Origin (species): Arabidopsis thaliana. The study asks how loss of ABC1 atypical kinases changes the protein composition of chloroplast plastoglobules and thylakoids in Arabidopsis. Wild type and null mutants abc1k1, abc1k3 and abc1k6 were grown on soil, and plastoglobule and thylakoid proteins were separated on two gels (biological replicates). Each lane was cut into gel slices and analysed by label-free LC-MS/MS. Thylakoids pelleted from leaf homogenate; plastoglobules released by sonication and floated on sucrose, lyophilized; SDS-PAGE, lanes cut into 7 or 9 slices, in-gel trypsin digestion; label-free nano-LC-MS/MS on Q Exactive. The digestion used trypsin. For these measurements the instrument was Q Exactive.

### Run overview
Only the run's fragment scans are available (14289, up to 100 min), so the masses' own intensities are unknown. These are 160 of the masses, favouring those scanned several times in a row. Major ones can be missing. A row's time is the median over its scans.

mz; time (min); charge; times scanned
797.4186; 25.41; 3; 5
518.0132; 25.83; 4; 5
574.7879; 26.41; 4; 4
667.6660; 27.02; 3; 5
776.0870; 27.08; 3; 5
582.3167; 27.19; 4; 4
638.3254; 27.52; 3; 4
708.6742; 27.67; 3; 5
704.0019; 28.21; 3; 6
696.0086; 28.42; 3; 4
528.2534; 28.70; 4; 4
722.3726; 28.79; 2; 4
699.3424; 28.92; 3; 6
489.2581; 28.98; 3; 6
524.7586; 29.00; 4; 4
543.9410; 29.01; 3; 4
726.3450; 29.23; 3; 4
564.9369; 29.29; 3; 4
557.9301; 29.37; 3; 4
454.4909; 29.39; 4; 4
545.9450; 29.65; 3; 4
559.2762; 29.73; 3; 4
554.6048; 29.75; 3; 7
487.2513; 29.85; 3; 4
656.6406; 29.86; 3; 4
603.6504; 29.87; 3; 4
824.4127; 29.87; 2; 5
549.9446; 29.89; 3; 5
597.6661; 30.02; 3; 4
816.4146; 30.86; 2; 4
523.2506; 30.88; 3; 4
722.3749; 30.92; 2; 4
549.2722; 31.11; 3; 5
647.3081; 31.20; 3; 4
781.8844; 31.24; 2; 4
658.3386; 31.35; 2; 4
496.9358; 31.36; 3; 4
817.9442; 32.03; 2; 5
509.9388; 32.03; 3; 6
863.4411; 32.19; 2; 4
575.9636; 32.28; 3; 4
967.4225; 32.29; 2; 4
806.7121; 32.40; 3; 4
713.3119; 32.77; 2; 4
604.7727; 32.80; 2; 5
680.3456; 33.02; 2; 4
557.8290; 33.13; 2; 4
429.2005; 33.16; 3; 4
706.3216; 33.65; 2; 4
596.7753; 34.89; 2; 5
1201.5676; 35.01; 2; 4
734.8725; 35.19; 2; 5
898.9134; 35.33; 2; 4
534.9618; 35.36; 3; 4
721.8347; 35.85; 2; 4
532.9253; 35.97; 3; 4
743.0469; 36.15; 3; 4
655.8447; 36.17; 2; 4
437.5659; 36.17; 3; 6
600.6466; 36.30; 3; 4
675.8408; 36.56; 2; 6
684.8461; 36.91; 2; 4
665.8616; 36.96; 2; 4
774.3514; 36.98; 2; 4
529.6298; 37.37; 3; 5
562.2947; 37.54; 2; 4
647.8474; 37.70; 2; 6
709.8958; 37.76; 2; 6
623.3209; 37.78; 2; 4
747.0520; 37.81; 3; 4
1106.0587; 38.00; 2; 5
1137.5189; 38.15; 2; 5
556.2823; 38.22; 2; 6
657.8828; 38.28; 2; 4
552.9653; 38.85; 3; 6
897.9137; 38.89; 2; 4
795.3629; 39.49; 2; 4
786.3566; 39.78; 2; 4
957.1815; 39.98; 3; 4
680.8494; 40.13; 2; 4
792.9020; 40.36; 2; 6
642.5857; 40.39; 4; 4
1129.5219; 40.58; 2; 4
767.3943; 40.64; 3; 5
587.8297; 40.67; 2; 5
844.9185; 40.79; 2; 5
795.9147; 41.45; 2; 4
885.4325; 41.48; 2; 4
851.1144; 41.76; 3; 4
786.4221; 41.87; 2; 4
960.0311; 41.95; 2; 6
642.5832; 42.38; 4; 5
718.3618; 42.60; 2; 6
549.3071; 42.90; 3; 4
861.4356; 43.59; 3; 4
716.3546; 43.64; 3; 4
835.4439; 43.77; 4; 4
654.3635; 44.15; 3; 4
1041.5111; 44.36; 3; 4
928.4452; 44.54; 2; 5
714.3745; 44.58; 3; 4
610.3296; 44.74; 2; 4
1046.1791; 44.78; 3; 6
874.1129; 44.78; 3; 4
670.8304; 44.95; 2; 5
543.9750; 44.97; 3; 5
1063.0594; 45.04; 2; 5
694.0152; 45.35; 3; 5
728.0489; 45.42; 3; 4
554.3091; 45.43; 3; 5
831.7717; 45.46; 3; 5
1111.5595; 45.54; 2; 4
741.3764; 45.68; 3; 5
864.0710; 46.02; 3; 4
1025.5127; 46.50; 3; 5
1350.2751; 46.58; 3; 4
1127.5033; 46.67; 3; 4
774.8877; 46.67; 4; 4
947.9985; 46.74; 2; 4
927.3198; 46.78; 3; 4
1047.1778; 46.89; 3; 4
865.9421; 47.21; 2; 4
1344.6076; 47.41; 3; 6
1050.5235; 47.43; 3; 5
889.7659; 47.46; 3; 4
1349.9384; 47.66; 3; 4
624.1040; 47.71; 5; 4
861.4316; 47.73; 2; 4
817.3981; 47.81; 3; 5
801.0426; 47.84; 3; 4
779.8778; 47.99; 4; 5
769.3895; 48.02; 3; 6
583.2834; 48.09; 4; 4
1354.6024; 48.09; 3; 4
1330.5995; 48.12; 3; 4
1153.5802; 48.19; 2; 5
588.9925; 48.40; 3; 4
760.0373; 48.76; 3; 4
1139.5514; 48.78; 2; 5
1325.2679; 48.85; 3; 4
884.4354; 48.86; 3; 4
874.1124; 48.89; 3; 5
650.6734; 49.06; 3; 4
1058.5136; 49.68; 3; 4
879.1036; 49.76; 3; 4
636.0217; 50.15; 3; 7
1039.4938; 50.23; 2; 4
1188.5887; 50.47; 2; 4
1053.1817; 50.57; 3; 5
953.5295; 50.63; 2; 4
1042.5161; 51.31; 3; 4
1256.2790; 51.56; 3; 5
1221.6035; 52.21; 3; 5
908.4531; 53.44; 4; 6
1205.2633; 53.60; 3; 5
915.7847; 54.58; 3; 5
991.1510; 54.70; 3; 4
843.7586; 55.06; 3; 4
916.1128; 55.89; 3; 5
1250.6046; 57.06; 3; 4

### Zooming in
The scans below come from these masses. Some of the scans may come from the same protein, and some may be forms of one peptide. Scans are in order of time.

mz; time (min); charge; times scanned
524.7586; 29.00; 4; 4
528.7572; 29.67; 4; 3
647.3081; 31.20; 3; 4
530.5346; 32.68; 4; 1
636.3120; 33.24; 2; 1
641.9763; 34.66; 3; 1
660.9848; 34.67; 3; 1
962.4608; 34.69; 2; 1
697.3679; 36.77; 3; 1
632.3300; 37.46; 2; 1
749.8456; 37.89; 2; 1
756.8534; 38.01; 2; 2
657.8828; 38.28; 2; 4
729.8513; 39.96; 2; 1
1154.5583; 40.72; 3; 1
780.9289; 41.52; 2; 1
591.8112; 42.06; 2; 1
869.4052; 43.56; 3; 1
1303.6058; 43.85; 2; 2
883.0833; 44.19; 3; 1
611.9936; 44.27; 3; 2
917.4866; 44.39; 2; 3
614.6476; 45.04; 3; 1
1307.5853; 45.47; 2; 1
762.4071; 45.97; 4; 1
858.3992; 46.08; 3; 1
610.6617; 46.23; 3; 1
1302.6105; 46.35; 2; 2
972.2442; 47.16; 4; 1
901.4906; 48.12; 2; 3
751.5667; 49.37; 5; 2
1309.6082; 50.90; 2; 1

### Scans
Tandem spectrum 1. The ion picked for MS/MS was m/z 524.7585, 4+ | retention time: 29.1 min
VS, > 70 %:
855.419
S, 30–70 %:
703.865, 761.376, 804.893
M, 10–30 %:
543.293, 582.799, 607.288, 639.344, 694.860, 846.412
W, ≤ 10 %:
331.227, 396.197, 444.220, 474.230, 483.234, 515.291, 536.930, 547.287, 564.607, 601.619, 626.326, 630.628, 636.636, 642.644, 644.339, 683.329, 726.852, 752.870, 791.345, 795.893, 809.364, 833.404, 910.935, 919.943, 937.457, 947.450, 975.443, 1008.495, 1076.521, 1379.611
Candidate sequences:
  AVSETSDELAKW(ox)YGPDRR | 60%
  AVSETSDELAKWYGP(ox)DRR | 10%
  something else | 30%
The fragments leave the site open.
Peak identities, assuming the first: y7-H2O++ 474.230, y7++ 483.234, y13+++ 536.930, y4+ 543.293, y8++ 547.287, y9++ 582.799, y10++ 639.344, y16+++ 642.644, y11-H2O++ 694.860, y11++ 703.865, y12-NH3++ 752.870, y12++ 761.376, y13-H2O++ 795.893, y13++ 804.893, y14-H2O++ 846.412, y14++ 855.419, y15-H2O++ 910.935, y15++ 919.943, y7-H2O+ 947.450, y8-NH3+ 1076.521

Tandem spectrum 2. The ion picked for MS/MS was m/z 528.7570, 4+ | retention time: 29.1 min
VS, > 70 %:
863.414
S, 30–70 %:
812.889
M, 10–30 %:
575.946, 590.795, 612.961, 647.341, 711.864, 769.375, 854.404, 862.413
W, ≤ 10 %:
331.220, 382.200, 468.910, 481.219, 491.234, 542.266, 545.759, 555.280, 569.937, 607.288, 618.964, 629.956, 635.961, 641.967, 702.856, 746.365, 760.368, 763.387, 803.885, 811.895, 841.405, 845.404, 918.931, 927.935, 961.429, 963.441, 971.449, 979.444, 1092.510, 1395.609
Candidate sequences:
  AVSETSDELAKW(diox)YGPDRR | 90%
Peak identities: y2+ 331.220, y6++ 382.200, y7++ 491.234, y13+++ 542.266, y8++ 555.280, y14+++ 575.946, y9++ 590.795, y15+++ 618.964, y10++ 647.341, y11-H2O++ 702.856, y11++ 711.864, y6-NH3+ 746.365, y12-H2O++ 760.368, y6+ 763.387, y12++ 769.375, y13-H2O++ 803.885, y13++ 812.889, y14-H2O++ 854.404, y14++ 863.414, y15-H2O++ 918.931, y15++ 927.935, y7-H2O+ 963.441, y16++ 971.449, y8-NH3+ 1092.510

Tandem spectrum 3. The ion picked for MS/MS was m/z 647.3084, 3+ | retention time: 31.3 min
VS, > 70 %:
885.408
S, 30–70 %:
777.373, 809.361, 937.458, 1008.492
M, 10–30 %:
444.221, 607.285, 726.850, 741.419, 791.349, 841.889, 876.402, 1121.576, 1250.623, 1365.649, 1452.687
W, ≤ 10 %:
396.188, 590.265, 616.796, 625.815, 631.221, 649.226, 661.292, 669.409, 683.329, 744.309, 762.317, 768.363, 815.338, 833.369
Relative to scan 2, the neutral mass is about 172.10 Da lighter. Shifted by that mass, divided by the ion's charge: that scan's y11++ to 625.815 (y10++ here), y12++ to 683.329 (y11++ here), y13++ to 726.850 (y12++ here), y15++ to 841.889 (y14++ here), y16++ to 885.408 (y15++ here).
Candidate sequences:
  AVSETSDELAKW(ox)YGPDR | 90%
Peak identities: y4+ 444.221, y5-NH3+ 590.265, y5+ 607.285, y10++ 625.815, y11++ 683.329, y12++ 726.850, b14-H2O++ 768.363, y6-H2O+ 791.349, y6+ 809.361, y14-NH3++ 833.369, y14++ 841.889, y15-H2O++ 876.402, y15++ 885.408, y7+ 937.458, y8+ 1008.492, y9+ 1121.576, y10+ 1250.623, y11+ 1365.649, y12+ 1452.687

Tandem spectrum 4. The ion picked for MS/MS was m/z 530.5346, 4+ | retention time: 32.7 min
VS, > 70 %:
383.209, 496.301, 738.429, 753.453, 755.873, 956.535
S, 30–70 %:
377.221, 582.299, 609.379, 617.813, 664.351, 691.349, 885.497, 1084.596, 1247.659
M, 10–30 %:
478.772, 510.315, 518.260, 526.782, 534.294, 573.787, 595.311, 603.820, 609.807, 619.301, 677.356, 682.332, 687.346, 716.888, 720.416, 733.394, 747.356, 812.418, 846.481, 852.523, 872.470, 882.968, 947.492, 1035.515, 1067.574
Candidate sequences:
  KPENFAK(cam)YQAFELIHAR | 90%
Peak identities: y3+ 383.209, y8++ 478.772, y4+ 496.301, b8++ 518.260, y9-NH3++ 534.294, b9-NH3++ 573.787, b9++ 582.299, y5+ 609.379, b10++ 617.813, y16+++ 664.351, b11-H2O++ 682.332, b6+ 687.346, b11++ 691.349, y11++ 716.888, y6-H2O+ 720.416, y6+ 738.429, b12-NH3++ 747.356, b12++ 755.873, b13++ 812.418, b7+ 872.470, y14++ 882.968, y7+ 885.497, y15++ 947.492, y8+ 956.535, b8+ 1035.515, y9-NH3+ 1067.574, y9+ 1084.596, y10+ 1247.659

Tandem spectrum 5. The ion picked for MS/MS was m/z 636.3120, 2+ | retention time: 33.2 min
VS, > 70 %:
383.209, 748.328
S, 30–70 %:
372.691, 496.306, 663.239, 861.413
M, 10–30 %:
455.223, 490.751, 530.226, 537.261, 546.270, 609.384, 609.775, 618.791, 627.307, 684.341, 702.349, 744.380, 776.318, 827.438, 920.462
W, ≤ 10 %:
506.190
Relative to scan 4, the neutral mass is about 847.50 Da lighter. Recurring here: that scan's y3+, y4+ and y5+.
Candidate sequences:
  YQAFELIHAR, carrying an aluminium ion in place of three protons (+23.958 Da) at an undetermined site | 90%
Peak identities: y6-H2O++ 372.691, y3+ 383.209, y7++ 455.223, y8++ 490.751, y4+ 496.306, y9-NH3++ 546.270, y5+ 609.384, prec-H2O++ 627.307, b5+ 663.239, y6-H2O+ 744.380, a6+ 748.328, b6+ 776.318

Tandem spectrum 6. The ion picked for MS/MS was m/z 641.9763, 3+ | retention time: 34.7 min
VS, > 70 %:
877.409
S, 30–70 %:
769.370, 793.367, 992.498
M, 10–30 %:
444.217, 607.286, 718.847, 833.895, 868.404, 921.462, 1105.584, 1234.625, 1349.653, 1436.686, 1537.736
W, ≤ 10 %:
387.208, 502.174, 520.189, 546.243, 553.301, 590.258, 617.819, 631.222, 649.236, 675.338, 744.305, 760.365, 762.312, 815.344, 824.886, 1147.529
Against scan 3, this peptide measures about 16.00 Da lighter. Recurring here: that scan's y4+ and y5+. Shifted by that mass: scan 3's y6+ to 793.367, y7+ to 921.462, y8+ to 992.498, y9+ to 1105.584, y10+ to 1234.625.
Candidate sequences:
  AVSETSDELAKWYGPDR | 99%
Peak identities: y4+ 444.217, y9++ 553.301, y5-NH3+ 590.258, y5+ 607.286, y10++ 617.819, y11++ 675.338, y12++ 718.847, b14-H2O++ 760.365, b14++ 769.370, y6+ 793.367, y14-H2O++ 824.886, y14++ 833.895, y15-H2O++ 868.404, y15++ 877.409, y7+ 921.462, y8+ 992.498, y9+ 1105.584, y10+ 1234.625, y11+ 1349.653, y12+ 1436.686, b14+ 1537.736

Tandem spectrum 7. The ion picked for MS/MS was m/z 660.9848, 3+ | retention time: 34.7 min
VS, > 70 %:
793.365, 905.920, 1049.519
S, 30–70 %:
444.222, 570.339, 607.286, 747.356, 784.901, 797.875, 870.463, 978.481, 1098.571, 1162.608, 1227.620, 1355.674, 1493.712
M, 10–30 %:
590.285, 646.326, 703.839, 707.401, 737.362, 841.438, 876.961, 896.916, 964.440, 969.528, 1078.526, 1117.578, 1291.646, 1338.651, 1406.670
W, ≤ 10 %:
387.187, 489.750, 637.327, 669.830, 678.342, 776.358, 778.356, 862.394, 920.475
Relative to scan 6, the neutral mass is about 57.03 Da heavier. Recurring here: scan 6's y4+, y5+ and y6+. Shifted by that mass, divided by the ion's charge: that scan's b14++ to 797.875, y7+ to 978.481, y8+ to 1049.519, y9+ to 1162.608, y10+ to 1291.646.
Candidate sequences:
  AVSETSDELAK(cam)WYGPDR | 90%
Peak identities: b4+ 387.187, y4+ 444.222, y7++ 489.750, y5+ 607.286, y10-H2O++ 637.327, y10++ 646.326, y11++ 703.839, y12++ 747.356, y6+ 793.365, b14++ 797.875, y14++ 862.394, y15-H2O++ 896.916, y15++ 905.920, y7+ 978.481, y8+ 1049.519, y9+ 1162.608, y10+ 1291.646, y11+ 1406.670, y12+ 1493.712

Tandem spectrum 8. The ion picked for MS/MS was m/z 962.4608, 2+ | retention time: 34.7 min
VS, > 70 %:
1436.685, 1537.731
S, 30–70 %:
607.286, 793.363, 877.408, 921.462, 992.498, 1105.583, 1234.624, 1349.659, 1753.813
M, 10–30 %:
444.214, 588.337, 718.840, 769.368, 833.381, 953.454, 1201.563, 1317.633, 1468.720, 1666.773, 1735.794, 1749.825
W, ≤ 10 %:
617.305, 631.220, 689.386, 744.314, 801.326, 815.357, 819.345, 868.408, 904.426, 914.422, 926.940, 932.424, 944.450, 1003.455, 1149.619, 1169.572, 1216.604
The same neutral mass as scan 6, at another charge and at about the same time. Recurring here: scan 6's y7+, y8+, y9+, y10+, y11+, y12+, y12++ and y15++.
Candidate sequences:
  AVSETSDELAKWYGPDR | 99%
Peak identities: y4+ 444.214, y5+ 607.286, y12++ 718.840, b14++ 769.368, y6+ 793.363, b8-H2O+ 801.326, b8+ 819.345, y15-H2O++ 868.408, y15++ 877.408, y7-NH3+ 904.426, b9-H2O+ 914.422, y7+ 921.462, y16++ 926.940, b9+ 932.424, prec-H2O++ 953.454, y8+ 992.498, b10+ 1003.455, y9+ 1105.583, y10-H2O+ 1216.604, y10+ 1234.624, b12+ 1317.633, y11+ 1349.659, y12+ 1436.685, b14+ 1537.731, y14+ 1666.773, y15-H2O+ 1735.794, b16+ 1749.825, y15+ 1753.813

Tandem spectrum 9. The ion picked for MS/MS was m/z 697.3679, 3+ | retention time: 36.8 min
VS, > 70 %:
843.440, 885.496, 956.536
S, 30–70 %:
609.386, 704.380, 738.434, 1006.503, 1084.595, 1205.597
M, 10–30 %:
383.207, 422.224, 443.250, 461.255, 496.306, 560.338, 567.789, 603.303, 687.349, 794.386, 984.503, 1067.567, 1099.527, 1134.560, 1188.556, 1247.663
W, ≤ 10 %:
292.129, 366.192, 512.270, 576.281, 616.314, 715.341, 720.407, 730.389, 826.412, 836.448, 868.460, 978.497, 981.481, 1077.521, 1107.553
Against scan 4, this peptide measures about 29.03 Da lighter. The peaks in common include that scan's b6+, y4+, y5+, y6+, y7+, y8+, y9+ and y10+. Moved by the same mass, divided by the ion's charge: that scan's b7+ to 843.440, b8+ to 1006.503, b9++ to 567.789, b10++ to 603.303, y14++ to 868.460.
Candidate sequences:
  KPENFAK(fo)YQAFELIHAR | 90%
Peak identities: internal-YQ 292.129, y3-NH3+ 366.192, b7++ 422.224, y7++ 443.250, y4+ 496.306, b9++ 567.789, b10++ 603.303, y5+ 609.386, b5+ 616.314, b6+ 687.349, internal-PENFAK(fo) 715.341, y6-H2O+ 720.407, y6+ 738.434, b7-NH3+ 826.412, b7+ 843.440, y14++ 868.460, y7+ 885.496, y8+ 956.536, b8+ 1006.503, y9-NH3+ 1067.567, y9+ 1084.595, b9+ 1134.560, b10-NH3+ 1188.556, b10+ 1205.597, y10+ 1247.663

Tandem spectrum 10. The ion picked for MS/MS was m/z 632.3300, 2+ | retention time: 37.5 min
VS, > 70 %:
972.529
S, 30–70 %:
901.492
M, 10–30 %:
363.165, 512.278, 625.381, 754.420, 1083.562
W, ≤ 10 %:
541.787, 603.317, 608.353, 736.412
Candidate sequences:
  YQAFELIH(ox)AR | 35%
  something else | 65%
Peak identities: b3+ 363.165, y9-H2O++ 541.787, y5-NH3+ 608.353, y5+ 625.381, y6-H2O+ 736.412, y6+ 754.420, y7+ 901.492, y8+ 972.529, y9-NH3+ 1083.562

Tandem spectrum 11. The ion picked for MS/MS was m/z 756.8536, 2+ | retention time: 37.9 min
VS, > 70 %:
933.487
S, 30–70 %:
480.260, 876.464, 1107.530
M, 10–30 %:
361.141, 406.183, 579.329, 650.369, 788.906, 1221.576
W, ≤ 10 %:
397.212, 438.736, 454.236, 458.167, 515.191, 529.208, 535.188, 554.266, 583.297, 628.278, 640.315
Candidate sequences: no confident match

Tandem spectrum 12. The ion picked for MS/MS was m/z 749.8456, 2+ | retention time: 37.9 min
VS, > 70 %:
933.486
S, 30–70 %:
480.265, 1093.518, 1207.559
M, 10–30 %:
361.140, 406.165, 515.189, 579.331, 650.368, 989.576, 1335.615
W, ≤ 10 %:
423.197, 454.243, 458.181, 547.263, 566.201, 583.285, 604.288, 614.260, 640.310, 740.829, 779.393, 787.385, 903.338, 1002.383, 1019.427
Candidate sequences:
  YGANC(cam)GPEAVWFK | 99%
Peak identities: y3+ 480.265, y9++ 547.263, b5+ 566.201, y4+ 579.331, internal-PEAVW 583.285, y10++ 604.288, y5+ 650.368, b9-NH3+ 903.338, y8+ 933.486, b10+ 1019.427, y9+ 1093.518, y10+ 1207.559, y12+ 1335.615

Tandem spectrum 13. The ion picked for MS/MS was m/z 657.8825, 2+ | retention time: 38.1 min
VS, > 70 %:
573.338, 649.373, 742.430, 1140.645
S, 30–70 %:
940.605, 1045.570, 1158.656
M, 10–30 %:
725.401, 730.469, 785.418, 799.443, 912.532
Candidate sequences:
  RIFLPDGLLDR | 99%
Peak identities: y5+ 573.338, prec-NH3++ 649.373, b6-NH3+ 725.401, b6+ 742.430, y7+ 785.418, b7+ 799.443, b8+ 912.532, y9+ 1045.570, b10+ 1140.645, y10+ 1158.656

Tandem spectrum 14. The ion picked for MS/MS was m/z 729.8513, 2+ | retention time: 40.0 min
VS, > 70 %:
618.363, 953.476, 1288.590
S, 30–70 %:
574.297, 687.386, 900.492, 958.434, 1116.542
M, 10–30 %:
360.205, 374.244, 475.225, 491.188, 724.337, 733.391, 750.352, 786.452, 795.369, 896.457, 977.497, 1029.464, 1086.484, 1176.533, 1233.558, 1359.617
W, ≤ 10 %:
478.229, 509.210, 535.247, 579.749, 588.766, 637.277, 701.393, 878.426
Candidate sequences:
  VAGDYGYDPFGLGK | 99%
Peak identities: y4+ 374.244, y6+ 618.363, y7+ 733.391, y8+ 896.457, y9+ 953.476, y10+ 1116.542, y12+ 1288.590, y13+ 1359.617

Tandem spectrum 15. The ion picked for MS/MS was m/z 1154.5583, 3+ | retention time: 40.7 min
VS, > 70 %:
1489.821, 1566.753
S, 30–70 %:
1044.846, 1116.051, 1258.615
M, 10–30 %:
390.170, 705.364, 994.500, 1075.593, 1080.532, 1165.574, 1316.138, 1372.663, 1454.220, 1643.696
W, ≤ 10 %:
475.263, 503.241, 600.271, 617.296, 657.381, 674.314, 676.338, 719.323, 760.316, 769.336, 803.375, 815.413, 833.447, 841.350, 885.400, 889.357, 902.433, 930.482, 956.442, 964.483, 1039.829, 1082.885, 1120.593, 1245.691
Candidate sequences:
  SEIPEYLNGEVAGDYGYDPFGLGK(cam)KPENFAK | 35%
  something else | 65%
Peak identities: internal-PEYLN 617.296, internal-PEYLNG 674.314, y6+ 705.364, b6+ 719.323, y7+ 833.447, y17++ 994.500, y28+++ 1044.846, y9+ 1075.593, y19++ 1080.532, y20++ 1116.051, y21++ 1165.574, y11+ 1245.691, y23++ 1258.615, y13+ 1489.821, y28++ 1566.753

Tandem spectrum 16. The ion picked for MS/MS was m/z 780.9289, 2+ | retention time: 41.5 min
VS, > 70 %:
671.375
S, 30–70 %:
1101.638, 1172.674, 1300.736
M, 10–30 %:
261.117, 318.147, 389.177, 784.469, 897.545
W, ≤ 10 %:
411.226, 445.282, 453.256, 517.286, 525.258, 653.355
Candidate sequences:
  M(ox)LGAAGFIIPEALNK | 99%
Peak identities: b3+ 318.147, internal-IPEA 411.226, y4+ 445.282, y6+ 671.375, y7+ 784.469, y8+ 897.545, y10+ 1101.638, y11+ 1172.674, y13+ 1300.736

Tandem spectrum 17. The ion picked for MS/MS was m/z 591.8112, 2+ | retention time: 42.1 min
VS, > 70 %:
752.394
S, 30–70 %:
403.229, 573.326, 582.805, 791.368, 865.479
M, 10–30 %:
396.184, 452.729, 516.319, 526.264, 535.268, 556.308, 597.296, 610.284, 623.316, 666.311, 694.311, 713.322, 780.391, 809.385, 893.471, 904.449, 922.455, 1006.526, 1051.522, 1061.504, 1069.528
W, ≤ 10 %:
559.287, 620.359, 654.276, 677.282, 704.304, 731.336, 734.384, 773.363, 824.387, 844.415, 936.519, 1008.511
Compared with scan 13, the neutral mass is about 132.14 Da lighter. The peaks in common include scan 13's y5+. Moved by the same mass: scan 13's b6+ to 610.284 (b5+ here), b8+ to 780.391 (b7+ here), b10+ to 1008.511 (b9+ here).
Candidate sequences:
  IFLPDGLLDR and an aluminium ion in place of three protons (+23.958 Da), position not fixed by the fragments | 90%
Peak identities: y7-H2O++ 396.184, y3+ 403.229, y8-H2O++ 452.729, y4+ 516.319, y9-H2O++ 526.264, y9++ 535.268, y5-NH3+ 556.308, y5+ 573.326, prec-H2O++ 582.805, b5+ 610.284, y6-H2O+ 694.311, a7+ 752.394, b7+ 780.391, y7-H2O+ 791.368, y7+ 809.385, a8+ 865.479, b8+ 893.471, y8-H2O+ 904.449, y8+ 922.455, b9+ 1008.511, y9-H2O+ 1051.522, y9+ 1069.528

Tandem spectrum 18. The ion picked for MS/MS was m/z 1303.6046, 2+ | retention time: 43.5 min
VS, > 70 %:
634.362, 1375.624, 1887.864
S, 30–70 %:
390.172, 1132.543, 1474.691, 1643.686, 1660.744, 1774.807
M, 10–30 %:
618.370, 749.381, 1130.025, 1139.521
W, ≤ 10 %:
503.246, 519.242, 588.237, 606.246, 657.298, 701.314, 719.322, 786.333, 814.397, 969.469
Candidate sequences:
  SEIPEYLNGEVAGDYGYDP(ox)FGLGK | 35%
  something else | 65%
Peak identities: y6+ 634.362, b6-H2O+ 701.314, b6+ 719.322, y7+ 749.381, b7-H2O+ 814.397, y9+ 969.469, y21-H2O++ 1130.025, y10+ 1132.543, y13+ 1375.624, b14+ 1474.691, y16+ 1660.744, y17+ 1774.807, y18+ 1887.864

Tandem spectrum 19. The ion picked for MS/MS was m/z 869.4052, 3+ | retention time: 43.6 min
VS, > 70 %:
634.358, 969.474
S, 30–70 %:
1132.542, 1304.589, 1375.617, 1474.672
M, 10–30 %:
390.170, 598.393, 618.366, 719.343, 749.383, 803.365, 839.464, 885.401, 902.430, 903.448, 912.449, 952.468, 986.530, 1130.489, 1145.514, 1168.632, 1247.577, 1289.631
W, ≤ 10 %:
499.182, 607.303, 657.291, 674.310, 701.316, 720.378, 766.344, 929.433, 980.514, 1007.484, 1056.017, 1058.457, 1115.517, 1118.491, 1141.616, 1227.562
Candidate sequences:
  SEIPEYLNGEVAGDYGYDP(ox)FGLGK | 35%
  something else | 65%
Peak identities: internal-PEY 390.170, internal-DYGY 499.182, y6+ 634.358, b6-H2O+ 701.316, y7+ 749.383, y8+ 912.449, b8-NH3+ 929.433, y9+ 969.474, y10-NH3+ 1115.517, y10+ 1132.542, y11+ 1247.577, y12+ 1304.589, y13+ 1375.617, b14+ 1474.672

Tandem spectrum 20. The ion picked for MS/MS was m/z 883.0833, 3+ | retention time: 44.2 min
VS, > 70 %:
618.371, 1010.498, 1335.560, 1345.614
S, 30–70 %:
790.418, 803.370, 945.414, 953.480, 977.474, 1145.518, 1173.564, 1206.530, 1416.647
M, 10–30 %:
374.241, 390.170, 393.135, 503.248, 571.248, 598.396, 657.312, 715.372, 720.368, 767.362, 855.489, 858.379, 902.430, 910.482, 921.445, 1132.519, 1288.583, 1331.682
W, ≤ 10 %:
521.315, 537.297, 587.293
Candidate sequences:
  SEIPEYLNGEVAGDYGYD(cam)PFGLGK | 40%
  something else | 60%
Peak identities: y4+ 374.241, internal-PEY 390.170, y5+ 521.315, y10++ 587.293, y6+ 618.371, y7+ 790.418, y8+ 953.480, y9+ 1010.498, b10+ 1132.519, y10+ 1173.564, y11+ 1288.583, y12+ 1345.614, y13+ 1416.647

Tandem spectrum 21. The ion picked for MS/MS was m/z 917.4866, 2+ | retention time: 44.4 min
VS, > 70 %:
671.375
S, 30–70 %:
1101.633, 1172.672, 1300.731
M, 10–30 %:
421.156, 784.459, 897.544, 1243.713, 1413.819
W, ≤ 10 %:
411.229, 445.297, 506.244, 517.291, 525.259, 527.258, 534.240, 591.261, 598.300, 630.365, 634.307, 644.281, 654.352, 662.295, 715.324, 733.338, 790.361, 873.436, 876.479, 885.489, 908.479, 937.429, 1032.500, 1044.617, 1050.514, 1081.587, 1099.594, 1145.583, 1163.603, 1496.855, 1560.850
Relative to scan 16, this peptide measures about 273.12 Da heavier. The peaks in common include that scan's y6+, y7+, y8+, y10+, y11+ and y13+. Shifted by that mass: scan 16's b3+ to 591.261 (b5+ here).
Candidate sequences:
  W(ox)AM(ox)LGAAGFIIPEALNK | 75%
  something else | 25%
Peak identities: internal-IPEA 411.229, b3+ 421.156, a4+ 506.244, b4+ 534.240, b5+ 591.261, b6-CH4SO+ 598.300, a6+ 634.307, y6-NH3+ 654.352, b6+ 662.295, y6+ 671.375, b7-H2O+ 715.324, b7+ 733.338, y7+ 784.459, b8+ 790.361, prec-CH4SO++ 885.489, y8+ 897.544, prec-H2O++ 908.479, b9+ 937.429, b10-H2O+ 1032.500, y9+ 1044.617, b10+ 1050.514, b11-CH4SO+ 1099.594, y10+ 1101.633, b11-H2O+ 1145.583, b11+ 1163.603, y11+ 1172.672, y12+ 1243.713, y13+ 1300.731, y14+ 1413.819, y15-CH4SO+ 1496.855, y15+ 1560.850

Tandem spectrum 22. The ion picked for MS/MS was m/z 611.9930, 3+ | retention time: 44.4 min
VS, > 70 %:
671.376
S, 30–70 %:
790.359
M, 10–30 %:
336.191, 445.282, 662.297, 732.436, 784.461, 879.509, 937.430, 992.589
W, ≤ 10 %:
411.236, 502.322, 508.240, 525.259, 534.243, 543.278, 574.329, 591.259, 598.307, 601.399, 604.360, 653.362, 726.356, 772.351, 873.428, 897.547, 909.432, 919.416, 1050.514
Relative to scan 16, the neutral mass is about 273.11 Da heavier. Shared peaks include scan 16's y4+, y6+, y7+ and y8+. Moved by the same mass: that scan's b3+ to 591.259 (b5+ here).
Candidate sequences:
  W(ox)AM(ox)LGAAGFIIPEALNK | 70%
  something else | 30%
Peak identities: y6++ 336.191, y4+ 445.282, b4+ 534.243, y5+ 574.329, b5+ 591.259, y6-H2O+ 653.362, b6+ 662.297, y6+ 671.376, b8-H2O+ 772.351, y7+ 784.461, b8+ 790.359, b9-CH4SO+ 873.428, y8+ 897.547, a9+ 909.432, b9-H2O+ 919.416, b9+ 937.430, b10+ 1050.514

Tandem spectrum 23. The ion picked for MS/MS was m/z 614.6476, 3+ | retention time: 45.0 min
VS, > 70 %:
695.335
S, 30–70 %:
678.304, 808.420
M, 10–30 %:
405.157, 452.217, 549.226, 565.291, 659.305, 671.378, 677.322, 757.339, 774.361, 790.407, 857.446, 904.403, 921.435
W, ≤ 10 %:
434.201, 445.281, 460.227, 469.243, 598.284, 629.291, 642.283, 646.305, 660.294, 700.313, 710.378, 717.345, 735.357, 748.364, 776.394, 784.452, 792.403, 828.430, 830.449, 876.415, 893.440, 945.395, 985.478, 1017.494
Candidate sequences:
  WAM(ox)LGAAGFIIPEALNK with an aluminium ion in place of three protons (+23.958 Da); the site is not settled | 85%
  W(ox)AMLGAAGFIIPEALNK and an aluminium ion in place of three protons (+23.958 Da), position not fixed by the fragments | 5%
The fragments leave the site open.
Peak identities, assuming the first: y4+ 445.281, internal-PE(al)ALN 549.226, y5+ 598.284, b6+ 646.305, y6-H2O+ 677.322, y6-NH3+ 678.304, y6+ 695.335, b7+ 717.345, b8+ 774.361, y7-H2O+ 790.407, y7+ 808.420, y16++ 828.430, a9+ 893.440, b9+ 921.435

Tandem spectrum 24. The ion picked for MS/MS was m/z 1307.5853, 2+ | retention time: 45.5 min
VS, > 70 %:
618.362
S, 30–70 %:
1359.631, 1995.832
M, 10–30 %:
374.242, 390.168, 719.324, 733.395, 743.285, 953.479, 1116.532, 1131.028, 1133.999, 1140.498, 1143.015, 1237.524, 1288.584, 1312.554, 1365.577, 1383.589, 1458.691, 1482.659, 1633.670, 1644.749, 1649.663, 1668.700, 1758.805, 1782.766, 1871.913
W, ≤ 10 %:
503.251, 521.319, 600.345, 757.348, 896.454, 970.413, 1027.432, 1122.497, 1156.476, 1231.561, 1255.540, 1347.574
Against scan 14, this peptide measures about 1155.47 Da heavier. Shared peaks include that scan's y4+, y6+, y7+, y8+, y9+, y10+, y12+ and y13+.
Candidate sequences:
  SEIPEYLNGEVAGDYGYDPFGLGK and an aluminium ion in place of three protons (+23.958 Da), position not fixed by the fragments | 90%
Peak identities: y4+ 374.242, internal-PEY 390.168, internal-IPEY 503.251, y6+ 618.362, y7+ 733.395, b6+ 743.285, y8+ 896.454, y9+ 953.479, b8+ 970.413, b9+ 1027.432, y10+ 1116.532, y21-NH3++ 1122.497, y21++ 1131.028, b10+ 1156.476, y11+ 1231.561, b11-H2O+ 1237.524, b11+ 1255.540, y12+ 1288.584, y13+ 1359.631, b13-H2O+ 1365.577, b13+ 1383.589, y14+ 1458.691, y16+ 1644.749, y17+ 1758.805, y18+ 1871.913

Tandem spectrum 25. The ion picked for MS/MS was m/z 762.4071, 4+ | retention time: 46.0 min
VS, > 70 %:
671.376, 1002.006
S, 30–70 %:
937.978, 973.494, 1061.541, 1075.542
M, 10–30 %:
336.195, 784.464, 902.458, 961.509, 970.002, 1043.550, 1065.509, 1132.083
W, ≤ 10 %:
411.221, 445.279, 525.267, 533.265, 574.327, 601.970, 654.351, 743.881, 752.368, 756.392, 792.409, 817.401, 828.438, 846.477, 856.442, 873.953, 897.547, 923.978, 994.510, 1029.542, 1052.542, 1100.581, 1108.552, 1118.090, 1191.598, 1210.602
Against scan 16, the neutral mass is about 1485.76 Da heavier. The peaks in common include scan 16's y4+, y6+, y7+ and y8+.
Candidate sequences:
  YQAFELIHARWAM(ox)LGAAGFIIPEALNK | 99%
Peak identities: y6++ 336.195, y4+ 445.279, internal-PEALN 525.267, y5+ 574.327, b15+++ 601.970, y6-NH3+ 654.351, y6+ 671.376, b12++ 743.881, b6+ 752.368, y7+ 784.464, b13++ 817.401, y23+++ 846.477, b14++ 873.953, y8+ 897.547, b15++ 902.458, b16++ 937.978, b17++ 973.494, b18++ 1002.006, b19++ 1075.542, b20++ 1132.083

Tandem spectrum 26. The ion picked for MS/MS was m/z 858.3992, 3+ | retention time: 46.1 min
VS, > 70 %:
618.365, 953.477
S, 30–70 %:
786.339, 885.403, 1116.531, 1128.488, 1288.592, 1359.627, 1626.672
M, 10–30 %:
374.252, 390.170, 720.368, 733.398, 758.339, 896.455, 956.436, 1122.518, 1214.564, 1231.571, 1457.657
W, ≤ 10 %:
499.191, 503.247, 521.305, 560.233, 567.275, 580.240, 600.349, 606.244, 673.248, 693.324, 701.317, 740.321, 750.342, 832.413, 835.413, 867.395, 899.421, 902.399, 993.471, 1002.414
Candidate sequences:
  SEIPEYLN(-nh3)GEVAGDYGYDPFGLGK | 35%
  something else | 65%
Peak identities: internal-PEY 390.170, y6+ 618.365, b6-H2O+ 701.317, y7+ 733.398, b7+ 832.413, y8+ 896.455, y9+ 953.477, y10+ 1116.531, y21++ 1122.518, b11+ 1214.564, y11+ 1231.571, y12+ 1288.592, y13+ 1359.627, b14+ 1457.657

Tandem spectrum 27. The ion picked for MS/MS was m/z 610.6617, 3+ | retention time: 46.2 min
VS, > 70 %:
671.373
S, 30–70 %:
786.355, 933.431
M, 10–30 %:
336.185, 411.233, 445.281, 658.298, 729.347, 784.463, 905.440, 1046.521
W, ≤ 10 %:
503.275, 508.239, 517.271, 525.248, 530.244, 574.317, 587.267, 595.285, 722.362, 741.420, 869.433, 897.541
Relative to scan 16, the neutral mass is about 269.12 Da heavier. Recurring here: scan 16's y4+, y6+, y7+ and y8+. Shifted by that mass: that scan's b3+ to 587.267 (b5+ here).
Candidate sequences:
  (fo)-WAMLGAAGFIIPEALNK | 85%
  something else | 15%
Peak identities: y6++ 336.185, y4+ 445.281, b4+ 530.244, y5+ 574.317, b5+ 587.267, b6+ 658.298, y6+ 671.373, b7+ 729.347, y7+ 784.463, b8+ 786.355, y8+ 897.541, a9+ 905.440, b9+ 933.431, b10+ 1046.521

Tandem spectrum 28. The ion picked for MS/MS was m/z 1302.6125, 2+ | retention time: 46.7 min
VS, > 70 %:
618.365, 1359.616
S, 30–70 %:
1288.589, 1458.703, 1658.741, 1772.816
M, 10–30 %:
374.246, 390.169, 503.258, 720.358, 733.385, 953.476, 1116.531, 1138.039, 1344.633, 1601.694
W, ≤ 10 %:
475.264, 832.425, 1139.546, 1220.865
Candidate sequences:
  SEIPEYLNGE(me)VAGDYGYDPFGLGK | 40%
  something else | 60%
Peak identities: y4+ 374.246, internal-PEY 390.169, y6+ 618.365, y7+ 733.385, b7+ 832.425, y9+ 953.476, y10+ 1116.531, y21++ 1138.039, y12+ 1288.589, y13+ 1359.616, y14+ 1458.703, y16+ 1658.741, y17+ 1772.816

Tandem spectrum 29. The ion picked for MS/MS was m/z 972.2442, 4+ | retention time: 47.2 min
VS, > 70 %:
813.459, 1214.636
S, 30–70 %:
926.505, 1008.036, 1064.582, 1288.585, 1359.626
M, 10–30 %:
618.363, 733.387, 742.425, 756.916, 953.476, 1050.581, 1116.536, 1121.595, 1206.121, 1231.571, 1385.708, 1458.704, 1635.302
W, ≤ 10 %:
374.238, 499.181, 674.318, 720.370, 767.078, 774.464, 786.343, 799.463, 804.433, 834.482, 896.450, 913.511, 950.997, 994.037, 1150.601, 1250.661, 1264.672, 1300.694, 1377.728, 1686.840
Against scan 14, the neutral mass is about 2427.26 Da heavier. Recurring here: that scan's y4+, y6+, y7+, y8+, y9+, y10+, y12+ and y13+.
Candidate sequences:
  RIFLPDGLLDRSEIPEYLNGEVAGDYGYDPFGLGK | 99%
Peak identities: y4+ 374.238, internal-DYGY 499.181, y6+ 618.363, internal-PEYLNG 674.318, y7+ 733.387, b6+ 742.425, b13++ 756.916, b20+++ 767.078, b14++ 813.459, y8+ 896.450, b16++ 926.505, y9+ 953.476, b17++ 1008.036, b18++ 1064.582, y10+ 1116.536, b19++ 1121.595, b21-NH3++ 1206.121, b21++ 1214.636, y11+ 1231.571, y12+ 1288.585, y13+ 1359.626, b25++ 1385.708, y14+ 1458.704

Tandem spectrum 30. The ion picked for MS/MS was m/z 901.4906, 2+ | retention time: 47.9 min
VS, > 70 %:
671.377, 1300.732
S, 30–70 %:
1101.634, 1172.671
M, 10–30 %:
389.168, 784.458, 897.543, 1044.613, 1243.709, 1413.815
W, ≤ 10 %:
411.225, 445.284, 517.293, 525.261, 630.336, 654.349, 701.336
Against scan 27, this peptide measures about 28.00 Da lighter. Shared peaks include scan 27's y6+, y7+ and y8+.
Candidate sequences:
  WAMLGAAGFIIPEALNK | 99%
Peak identities: b3+ 389.168, internal-IPEA 411.225, y6-NH3+ 654.349, y6+ 671.377, y7+ 784.458, y8+ 897.543, y9+ 1044.613, y10+ 1101.634, y11+ 1172.671, y12+ 1243.709, y13+ 1300.732, y14+ 1413.815

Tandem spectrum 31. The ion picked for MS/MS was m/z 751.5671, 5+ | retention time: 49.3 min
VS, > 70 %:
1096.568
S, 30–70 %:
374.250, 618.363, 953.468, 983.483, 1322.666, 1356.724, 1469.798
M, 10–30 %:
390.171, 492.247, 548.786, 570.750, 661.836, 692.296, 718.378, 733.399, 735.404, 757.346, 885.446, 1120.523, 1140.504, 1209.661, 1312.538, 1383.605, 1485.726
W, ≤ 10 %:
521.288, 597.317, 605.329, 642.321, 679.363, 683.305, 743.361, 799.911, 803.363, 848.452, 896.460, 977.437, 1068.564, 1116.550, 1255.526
Candidate sequences:
  IFLPDGLLDRSEIPEYLNGEVAGDYGYDPFGLGK with an aluminium ion in place of three protons (+23.958 Da); the site is not settled | 40%
  something else | 60%
Peak identities: b3+ 374.250, b11-H2O++ 605.329, y6+ 618.363, y13++ 692.296, y7+ 733.399, b13++ 735.404, b15++ 848.452, y8+ 896.460, y9+ 953.468, y10+ 1116.550, b11-H2O+ 1209.661, y11+ 1255.526, y12+ 1312.538, b12+ 1356.724, y13+ 1383.605, b13+ 1469.798

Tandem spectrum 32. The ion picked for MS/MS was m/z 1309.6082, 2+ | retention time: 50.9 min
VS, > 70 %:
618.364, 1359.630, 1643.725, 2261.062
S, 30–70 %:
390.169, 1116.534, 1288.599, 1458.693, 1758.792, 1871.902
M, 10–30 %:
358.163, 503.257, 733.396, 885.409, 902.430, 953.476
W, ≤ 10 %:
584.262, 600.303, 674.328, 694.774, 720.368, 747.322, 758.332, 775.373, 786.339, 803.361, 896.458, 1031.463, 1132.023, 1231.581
Relative to scan 24, this peptide measures about 4.05 Da heavier. Recurring here: that scan's y9+, y10+, y11+, y12+, y13+, y14+, y17+ and y18+. Moved by the same mass: that scan's b6+ to 747.322, b9+ to 1031.463.
Candidate sequences:
  S(fo)EIPEYLNGEVAGDYGYDPFGLGK | 65%
  (fo)-SEIPEYLNGEVAGDYGYDPFGLGK | 20%
  something else | 15%
The fragments leave the site open.
Peak identities, assuming the first: b3+ 358.163, internal-PEY 390.169, internal-IPEY 503.257, b5+ 584.262, y6+ 618.364, y7+ 733.396, b6+ 747.322, y8+ 896.458, y9+ 953.476, b9+ 1031.463, y10+ 1116.534, y11+ 1231.581, y12+ 1288.599, y13+ 1359.630, y14+ 1458.693, y17+ 1758.792, y18+ 1871.902, y21+ 2261.062

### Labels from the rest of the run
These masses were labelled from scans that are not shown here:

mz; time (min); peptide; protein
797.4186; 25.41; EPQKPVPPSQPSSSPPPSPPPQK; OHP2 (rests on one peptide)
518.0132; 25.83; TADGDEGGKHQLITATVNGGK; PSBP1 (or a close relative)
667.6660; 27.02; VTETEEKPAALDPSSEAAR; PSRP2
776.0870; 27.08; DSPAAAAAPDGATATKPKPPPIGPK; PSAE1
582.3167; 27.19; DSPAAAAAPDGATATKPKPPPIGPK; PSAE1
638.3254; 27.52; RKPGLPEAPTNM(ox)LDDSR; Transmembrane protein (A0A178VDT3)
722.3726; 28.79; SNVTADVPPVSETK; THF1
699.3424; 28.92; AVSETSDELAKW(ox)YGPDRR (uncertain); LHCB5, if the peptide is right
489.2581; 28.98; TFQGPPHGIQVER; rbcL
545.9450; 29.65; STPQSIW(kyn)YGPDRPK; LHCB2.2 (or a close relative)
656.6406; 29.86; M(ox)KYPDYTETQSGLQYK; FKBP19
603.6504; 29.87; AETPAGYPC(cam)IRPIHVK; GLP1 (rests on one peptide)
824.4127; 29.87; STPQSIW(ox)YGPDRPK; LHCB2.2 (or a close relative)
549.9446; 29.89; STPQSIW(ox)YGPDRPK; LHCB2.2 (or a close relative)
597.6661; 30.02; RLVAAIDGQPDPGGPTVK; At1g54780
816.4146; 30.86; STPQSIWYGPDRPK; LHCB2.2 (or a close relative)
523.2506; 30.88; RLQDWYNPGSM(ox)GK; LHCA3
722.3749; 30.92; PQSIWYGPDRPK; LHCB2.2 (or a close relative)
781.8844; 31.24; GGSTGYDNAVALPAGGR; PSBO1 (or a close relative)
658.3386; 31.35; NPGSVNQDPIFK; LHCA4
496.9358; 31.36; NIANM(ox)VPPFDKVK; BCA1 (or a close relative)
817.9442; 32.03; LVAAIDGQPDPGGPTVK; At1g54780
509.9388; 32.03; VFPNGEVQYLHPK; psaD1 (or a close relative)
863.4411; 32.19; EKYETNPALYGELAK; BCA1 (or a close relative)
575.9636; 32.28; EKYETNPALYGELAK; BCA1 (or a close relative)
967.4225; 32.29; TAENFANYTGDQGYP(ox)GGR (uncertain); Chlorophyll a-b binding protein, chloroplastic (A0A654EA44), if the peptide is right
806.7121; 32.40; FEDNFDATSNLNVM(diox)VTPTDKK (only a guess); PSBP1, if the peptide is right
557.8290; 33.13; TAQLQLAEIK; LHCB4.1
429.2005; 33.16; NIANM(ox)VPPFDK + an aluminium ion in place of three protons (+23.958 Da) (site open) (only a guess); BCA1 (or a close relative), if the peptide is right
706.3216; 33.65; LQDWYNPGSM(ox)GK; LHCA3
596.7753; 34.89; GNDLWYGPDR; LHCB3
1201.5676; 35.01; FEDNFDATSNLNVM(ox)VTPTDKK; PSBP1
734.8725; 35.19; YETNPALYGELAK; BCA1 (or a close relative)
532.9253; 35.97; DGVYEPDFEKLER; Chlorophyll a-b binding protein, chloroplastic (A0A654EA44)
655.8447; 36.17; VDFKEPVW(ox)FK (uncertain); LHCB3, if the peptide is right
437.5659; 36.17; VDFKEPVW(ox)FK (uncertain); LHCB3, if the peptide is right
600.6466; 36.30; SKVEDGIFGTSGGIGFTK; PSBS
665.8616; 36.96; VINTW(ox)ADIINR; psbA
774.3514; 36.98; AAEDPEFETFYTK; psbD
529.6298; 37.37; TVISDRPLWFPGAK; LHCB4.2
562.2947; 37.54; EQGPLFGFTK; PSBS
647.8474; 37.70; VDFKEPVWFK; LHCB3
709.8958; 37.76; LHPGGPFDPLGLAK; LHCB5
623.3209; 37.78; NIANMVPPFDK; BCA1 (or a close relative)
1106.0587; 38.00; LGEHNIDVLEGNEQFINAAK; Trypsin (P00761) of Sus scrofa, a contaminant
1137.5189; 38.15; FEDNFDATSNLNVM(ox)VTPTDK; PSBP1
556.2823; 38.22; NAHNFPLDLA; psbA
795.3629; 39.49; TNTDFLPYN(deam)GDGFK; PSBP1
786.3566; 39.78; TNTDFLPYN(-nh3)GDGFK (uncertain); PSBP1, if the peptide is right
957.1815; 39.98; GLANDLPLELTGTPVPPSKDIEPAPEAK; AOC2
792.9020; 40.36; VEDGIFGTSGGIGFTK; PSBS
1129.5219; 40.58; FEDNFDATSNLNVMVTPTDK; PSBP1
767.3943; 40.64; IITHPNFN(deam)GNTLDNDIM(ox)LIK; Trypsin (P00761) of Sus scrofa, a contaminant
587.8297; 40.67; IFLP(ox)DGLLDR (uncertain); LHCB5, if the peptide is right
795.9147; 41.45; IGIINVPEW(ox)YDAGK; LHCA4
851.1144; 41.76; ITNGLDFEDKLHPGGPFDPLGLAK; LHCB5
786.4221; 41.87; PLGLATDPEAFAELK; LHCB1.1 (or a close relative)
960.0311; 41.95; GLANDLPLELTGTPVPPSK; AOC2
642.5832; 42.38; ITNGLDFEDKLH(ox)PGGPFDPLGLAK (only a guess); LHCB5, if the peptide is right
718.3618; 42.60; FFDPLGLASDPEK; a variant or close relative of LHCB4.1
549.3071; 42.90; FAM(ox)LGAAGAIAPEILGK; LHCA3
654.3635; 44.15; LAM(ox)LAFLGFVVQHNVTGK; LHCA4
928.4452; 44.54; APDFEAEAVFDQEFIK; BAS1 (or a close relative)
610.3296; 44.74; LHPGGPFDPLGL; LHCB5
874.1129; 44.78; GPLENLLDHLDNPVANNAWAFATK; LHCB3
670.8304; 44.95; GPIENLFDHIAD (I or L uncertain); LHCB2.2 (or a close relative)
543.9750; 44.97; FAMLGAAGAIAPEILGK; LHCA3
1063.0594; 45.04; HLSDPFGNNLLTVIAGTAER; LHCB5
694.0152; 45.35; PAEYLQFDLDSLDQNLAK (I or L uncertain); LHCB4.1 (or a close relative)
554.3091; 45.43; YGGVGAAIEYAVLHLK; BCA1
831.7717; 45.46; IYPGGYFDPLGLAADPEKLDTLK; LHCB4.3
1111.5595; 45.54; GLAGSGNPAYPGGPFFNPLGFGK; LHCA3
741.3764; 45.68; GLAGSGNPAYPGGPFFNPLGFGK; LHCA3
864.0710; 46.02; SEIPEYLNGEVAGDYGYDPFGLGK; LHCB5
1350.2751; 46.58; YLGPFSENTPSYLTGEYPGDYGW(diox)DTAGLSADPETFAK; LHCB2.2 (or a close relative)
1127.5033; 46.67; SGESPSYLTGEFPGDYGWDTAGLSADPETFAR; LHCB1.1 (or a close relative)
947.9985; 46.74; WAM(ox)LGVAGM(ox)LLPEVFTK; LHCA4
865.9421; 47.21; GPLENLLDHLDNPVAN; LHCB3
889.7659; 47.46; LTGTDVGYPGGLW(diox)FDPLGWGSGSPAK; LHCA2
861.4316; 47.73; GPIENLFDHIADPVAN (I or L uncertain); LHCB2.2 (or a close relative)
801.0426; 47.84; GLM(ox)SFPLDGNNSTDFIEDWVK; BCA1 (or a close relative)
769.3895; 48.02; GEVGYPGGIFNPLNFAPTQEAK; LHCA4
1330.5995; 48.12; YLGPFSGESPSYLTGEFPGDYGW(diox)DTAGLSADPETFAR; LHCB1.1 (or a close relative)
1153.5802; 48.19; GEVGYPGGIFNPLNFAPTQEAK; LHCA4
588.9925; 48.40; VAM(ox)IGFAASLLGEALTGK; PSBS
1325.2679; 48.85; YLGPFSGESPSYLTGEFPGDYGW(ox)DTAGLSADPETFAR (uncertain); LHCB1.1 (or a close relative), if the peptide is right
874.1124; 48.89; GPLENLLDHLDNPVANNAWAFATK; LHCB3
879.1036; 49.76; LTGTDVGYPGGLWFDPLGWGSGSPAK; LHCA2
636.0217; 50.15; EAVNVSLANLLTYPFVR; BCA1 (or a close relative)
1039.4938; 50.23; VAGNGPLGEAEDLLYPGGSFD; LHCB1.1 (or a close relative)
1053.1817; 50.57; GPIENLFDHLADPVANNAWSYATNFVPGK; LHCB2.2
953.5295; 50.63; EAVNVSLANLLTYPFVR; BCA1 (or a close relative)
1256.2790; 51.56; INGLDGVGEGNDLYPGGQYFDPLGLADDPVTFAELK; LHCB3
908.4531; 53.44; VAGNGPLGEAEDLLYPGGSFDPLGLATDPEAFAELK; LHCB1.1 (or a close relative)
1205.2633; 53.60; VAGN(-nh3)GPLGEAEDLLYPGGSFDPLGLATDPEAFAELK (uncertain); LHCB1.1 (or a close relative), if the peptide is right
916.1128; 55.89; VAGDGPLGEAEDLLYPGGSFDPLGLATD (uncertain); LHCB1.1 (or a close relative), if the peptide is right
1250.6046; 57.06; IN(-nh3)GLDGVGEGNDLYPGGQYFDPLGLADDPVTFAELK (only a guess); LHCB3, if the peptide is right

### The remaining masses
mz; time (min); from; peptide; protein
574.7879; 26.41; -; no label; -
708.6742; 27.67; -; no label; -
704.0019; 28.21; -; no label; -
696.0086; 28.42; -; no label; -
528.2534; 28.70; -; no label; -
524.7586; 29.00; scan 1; AVSETSDELAKW(ox)YGPDRR (uncertain); LHCB5, if the peptide is right
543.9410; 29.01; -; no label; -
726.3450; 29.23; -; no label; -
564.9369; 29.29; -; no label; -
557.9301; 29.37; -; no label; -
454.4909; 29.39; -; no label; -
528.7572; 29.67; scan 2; AVSETSDELAKW(diox)YGPDRR; LHCB5
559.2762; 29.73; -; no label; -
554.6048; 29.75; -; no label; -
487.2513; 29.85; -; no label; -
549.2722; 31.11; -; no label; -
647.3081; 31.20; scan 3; AVSETSDELAKW(ox)YGPDR; LHCB5
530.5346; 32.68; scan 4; KPENFAK(cam)YQAFELIHAR; LHCB5
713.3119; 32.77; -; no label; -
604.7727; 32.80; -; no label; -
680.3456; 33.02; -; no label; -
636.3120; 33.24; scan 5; YQAFELIHAR and an aluminium ion in place of three protons (+23.958 Da), position not fixed by the fragments; LHCB5
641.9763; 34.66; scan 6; AVSETSDELAKWYGPDR; LHCB5
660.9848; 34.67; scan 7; AVSETSDELAK(cam)WYGPDR; LHCB5
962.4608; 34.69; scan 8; AVSETSDELAKWYGPDR; LHCB5
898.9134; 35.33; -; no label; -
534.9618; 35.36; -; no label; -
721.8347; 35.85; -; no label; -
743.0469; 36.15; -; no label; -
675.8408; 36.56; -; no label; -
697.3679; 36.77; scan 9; KPENFAK(fo)YQAFELIHAR; LHCB5
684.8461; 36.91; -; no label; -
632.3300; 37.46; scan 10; YQAFELIH(ox)AR (only a guess); LHCB5, if the peptide is right
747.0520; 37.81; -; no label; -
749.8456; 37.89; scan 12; YGANC(cam)GPEAVWFK; LHCB5
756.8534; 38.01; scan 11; no label; -
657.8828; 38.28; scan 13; RIFLPDGLLDR; LHCB5
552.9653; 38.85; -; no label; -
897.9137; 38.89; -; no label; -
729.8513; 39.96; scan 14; VAGDYGYDPFGLGK; LHCB5
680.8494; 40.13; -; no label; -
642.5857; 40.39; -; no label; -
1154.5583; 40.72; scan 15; SEIPEYLNGEVAGDYGYDPFGLGK(cam)KPENFAK (only a guess); LHCB5, if the peptide is right
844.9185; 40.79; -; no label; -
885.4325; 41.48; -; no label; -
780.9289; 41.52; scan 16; M(ox)LGAAGFIIPEALNK; LHCB5
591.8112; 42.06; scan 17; IFLPDGLLDR with an aluminium ion in place of three protons (+23.958 Da); the site is not settled; LHCB5
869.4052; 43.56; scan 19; SEIPEYLNGEVAGDYGYDP(ox)FGLGK (only a guess); LHCB5, if the peptide is right
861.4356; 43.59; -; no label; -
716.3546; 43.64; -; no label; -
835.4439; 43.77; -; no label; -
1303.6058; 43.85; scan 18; SEIPEYLNGEVAGDYGYDP(ox)FGLGK (only a guess); LHCB5, if the peptide is right
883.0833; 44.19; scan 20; SEIPEYLNGEVAGDYGYD(cam)PFGLGK (only a guess); LHCB5, if the peptide is right
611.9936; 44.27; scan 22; W(ox)AM(ox)LGAAGFIIPEALNK (uncertain); LHCB5, if the peptide is right
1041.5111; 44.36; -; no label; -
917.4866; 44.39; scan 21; W(ox)AM(ox)LGAAGFIIPEALNK (uncertain); LHCB5, if the peptide is right
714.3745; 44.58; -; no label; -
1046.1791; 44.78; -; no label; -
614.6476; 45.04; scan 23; WAM(ox)LGAAGFIIPEALNK, carrying an aluminium ion in place of three protons (+23.958 Da) at an undetermined site (site uncertain); LHCB5
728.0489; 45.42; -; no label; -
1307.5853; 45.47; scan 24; SEIPEYLNGEVAGDYGYDPFGLGK with an aluminium ion in place of three protons (+23.958 Da); the site is not settled; LHCB5
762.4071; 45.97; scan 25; YQAFELIHARWAM(ox)LGAAGFIIPEALNK; LHCB5
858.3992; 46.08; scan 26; SEIPEYLN(-nh3)GEVAGDYGYDPFGLGK (only a guess); LHCB5, if the peptide is right
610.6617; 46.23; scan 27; (fo)-WAMLGAAGFIIPEALNK; LHCB5
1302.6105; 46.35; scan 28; SEIPEYLNGE(me)VAGDYGYDPFGLGK (only a guess); LHCB5, if the peptide is right
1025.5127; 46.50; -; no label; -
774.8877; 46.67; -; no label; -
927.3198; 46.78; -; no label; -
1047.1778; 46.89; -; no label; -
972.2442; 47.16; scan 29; RIFLPDGLLDRSEIPEYLNGEVAGDYGYDPFGLGK; LHCB5
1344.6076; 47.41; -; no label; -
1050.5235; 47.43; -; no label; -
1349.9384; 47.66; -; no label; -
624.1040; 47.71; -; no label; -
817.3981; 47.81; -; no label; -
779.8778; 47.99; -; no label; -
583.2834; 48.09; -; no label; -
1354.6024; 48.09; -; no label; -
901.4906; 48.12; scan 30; WAMLGAAGFIIPEALNK; LHCB5
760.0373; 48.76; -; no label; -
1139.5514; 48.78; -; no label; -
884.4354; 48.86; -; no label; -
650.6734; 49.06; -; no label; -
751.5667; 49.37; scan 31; IFLPDGLLDRSEIPEYLNGEVAGDYGYDPFGLGK plus an aluminium ion in place of three protons (+23.958 Da), site not determined (only a guess); LHCB5, if the peptide is right
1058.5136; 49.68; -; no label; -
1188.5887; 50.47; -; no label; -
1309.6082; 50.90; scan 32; S(fo)EIPEYLNGEVAGDYGYDPFGLGK (site uncertain); LHCB5
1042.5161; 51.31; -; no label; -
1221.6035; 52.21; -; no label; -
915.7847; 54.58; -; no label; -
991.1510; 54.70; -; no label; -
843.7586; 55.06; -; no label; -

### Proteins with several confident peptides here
- Scans 2, 3, 4, 5, 6, 7, 8, 9, 12, 13, 14, 16, 17, 23, 24, 25, 27, 29, 30 and 32: 13 peptides of Chlorophyll a-b binding protein CP26, chloroplastic (LHCB5, Q9XF89). These scans cover residues 51-149 of its 280 residues. Scans 1, 10, 15, 18, 19, 20, 21, 22, 26, 28 and 31 may belong here too.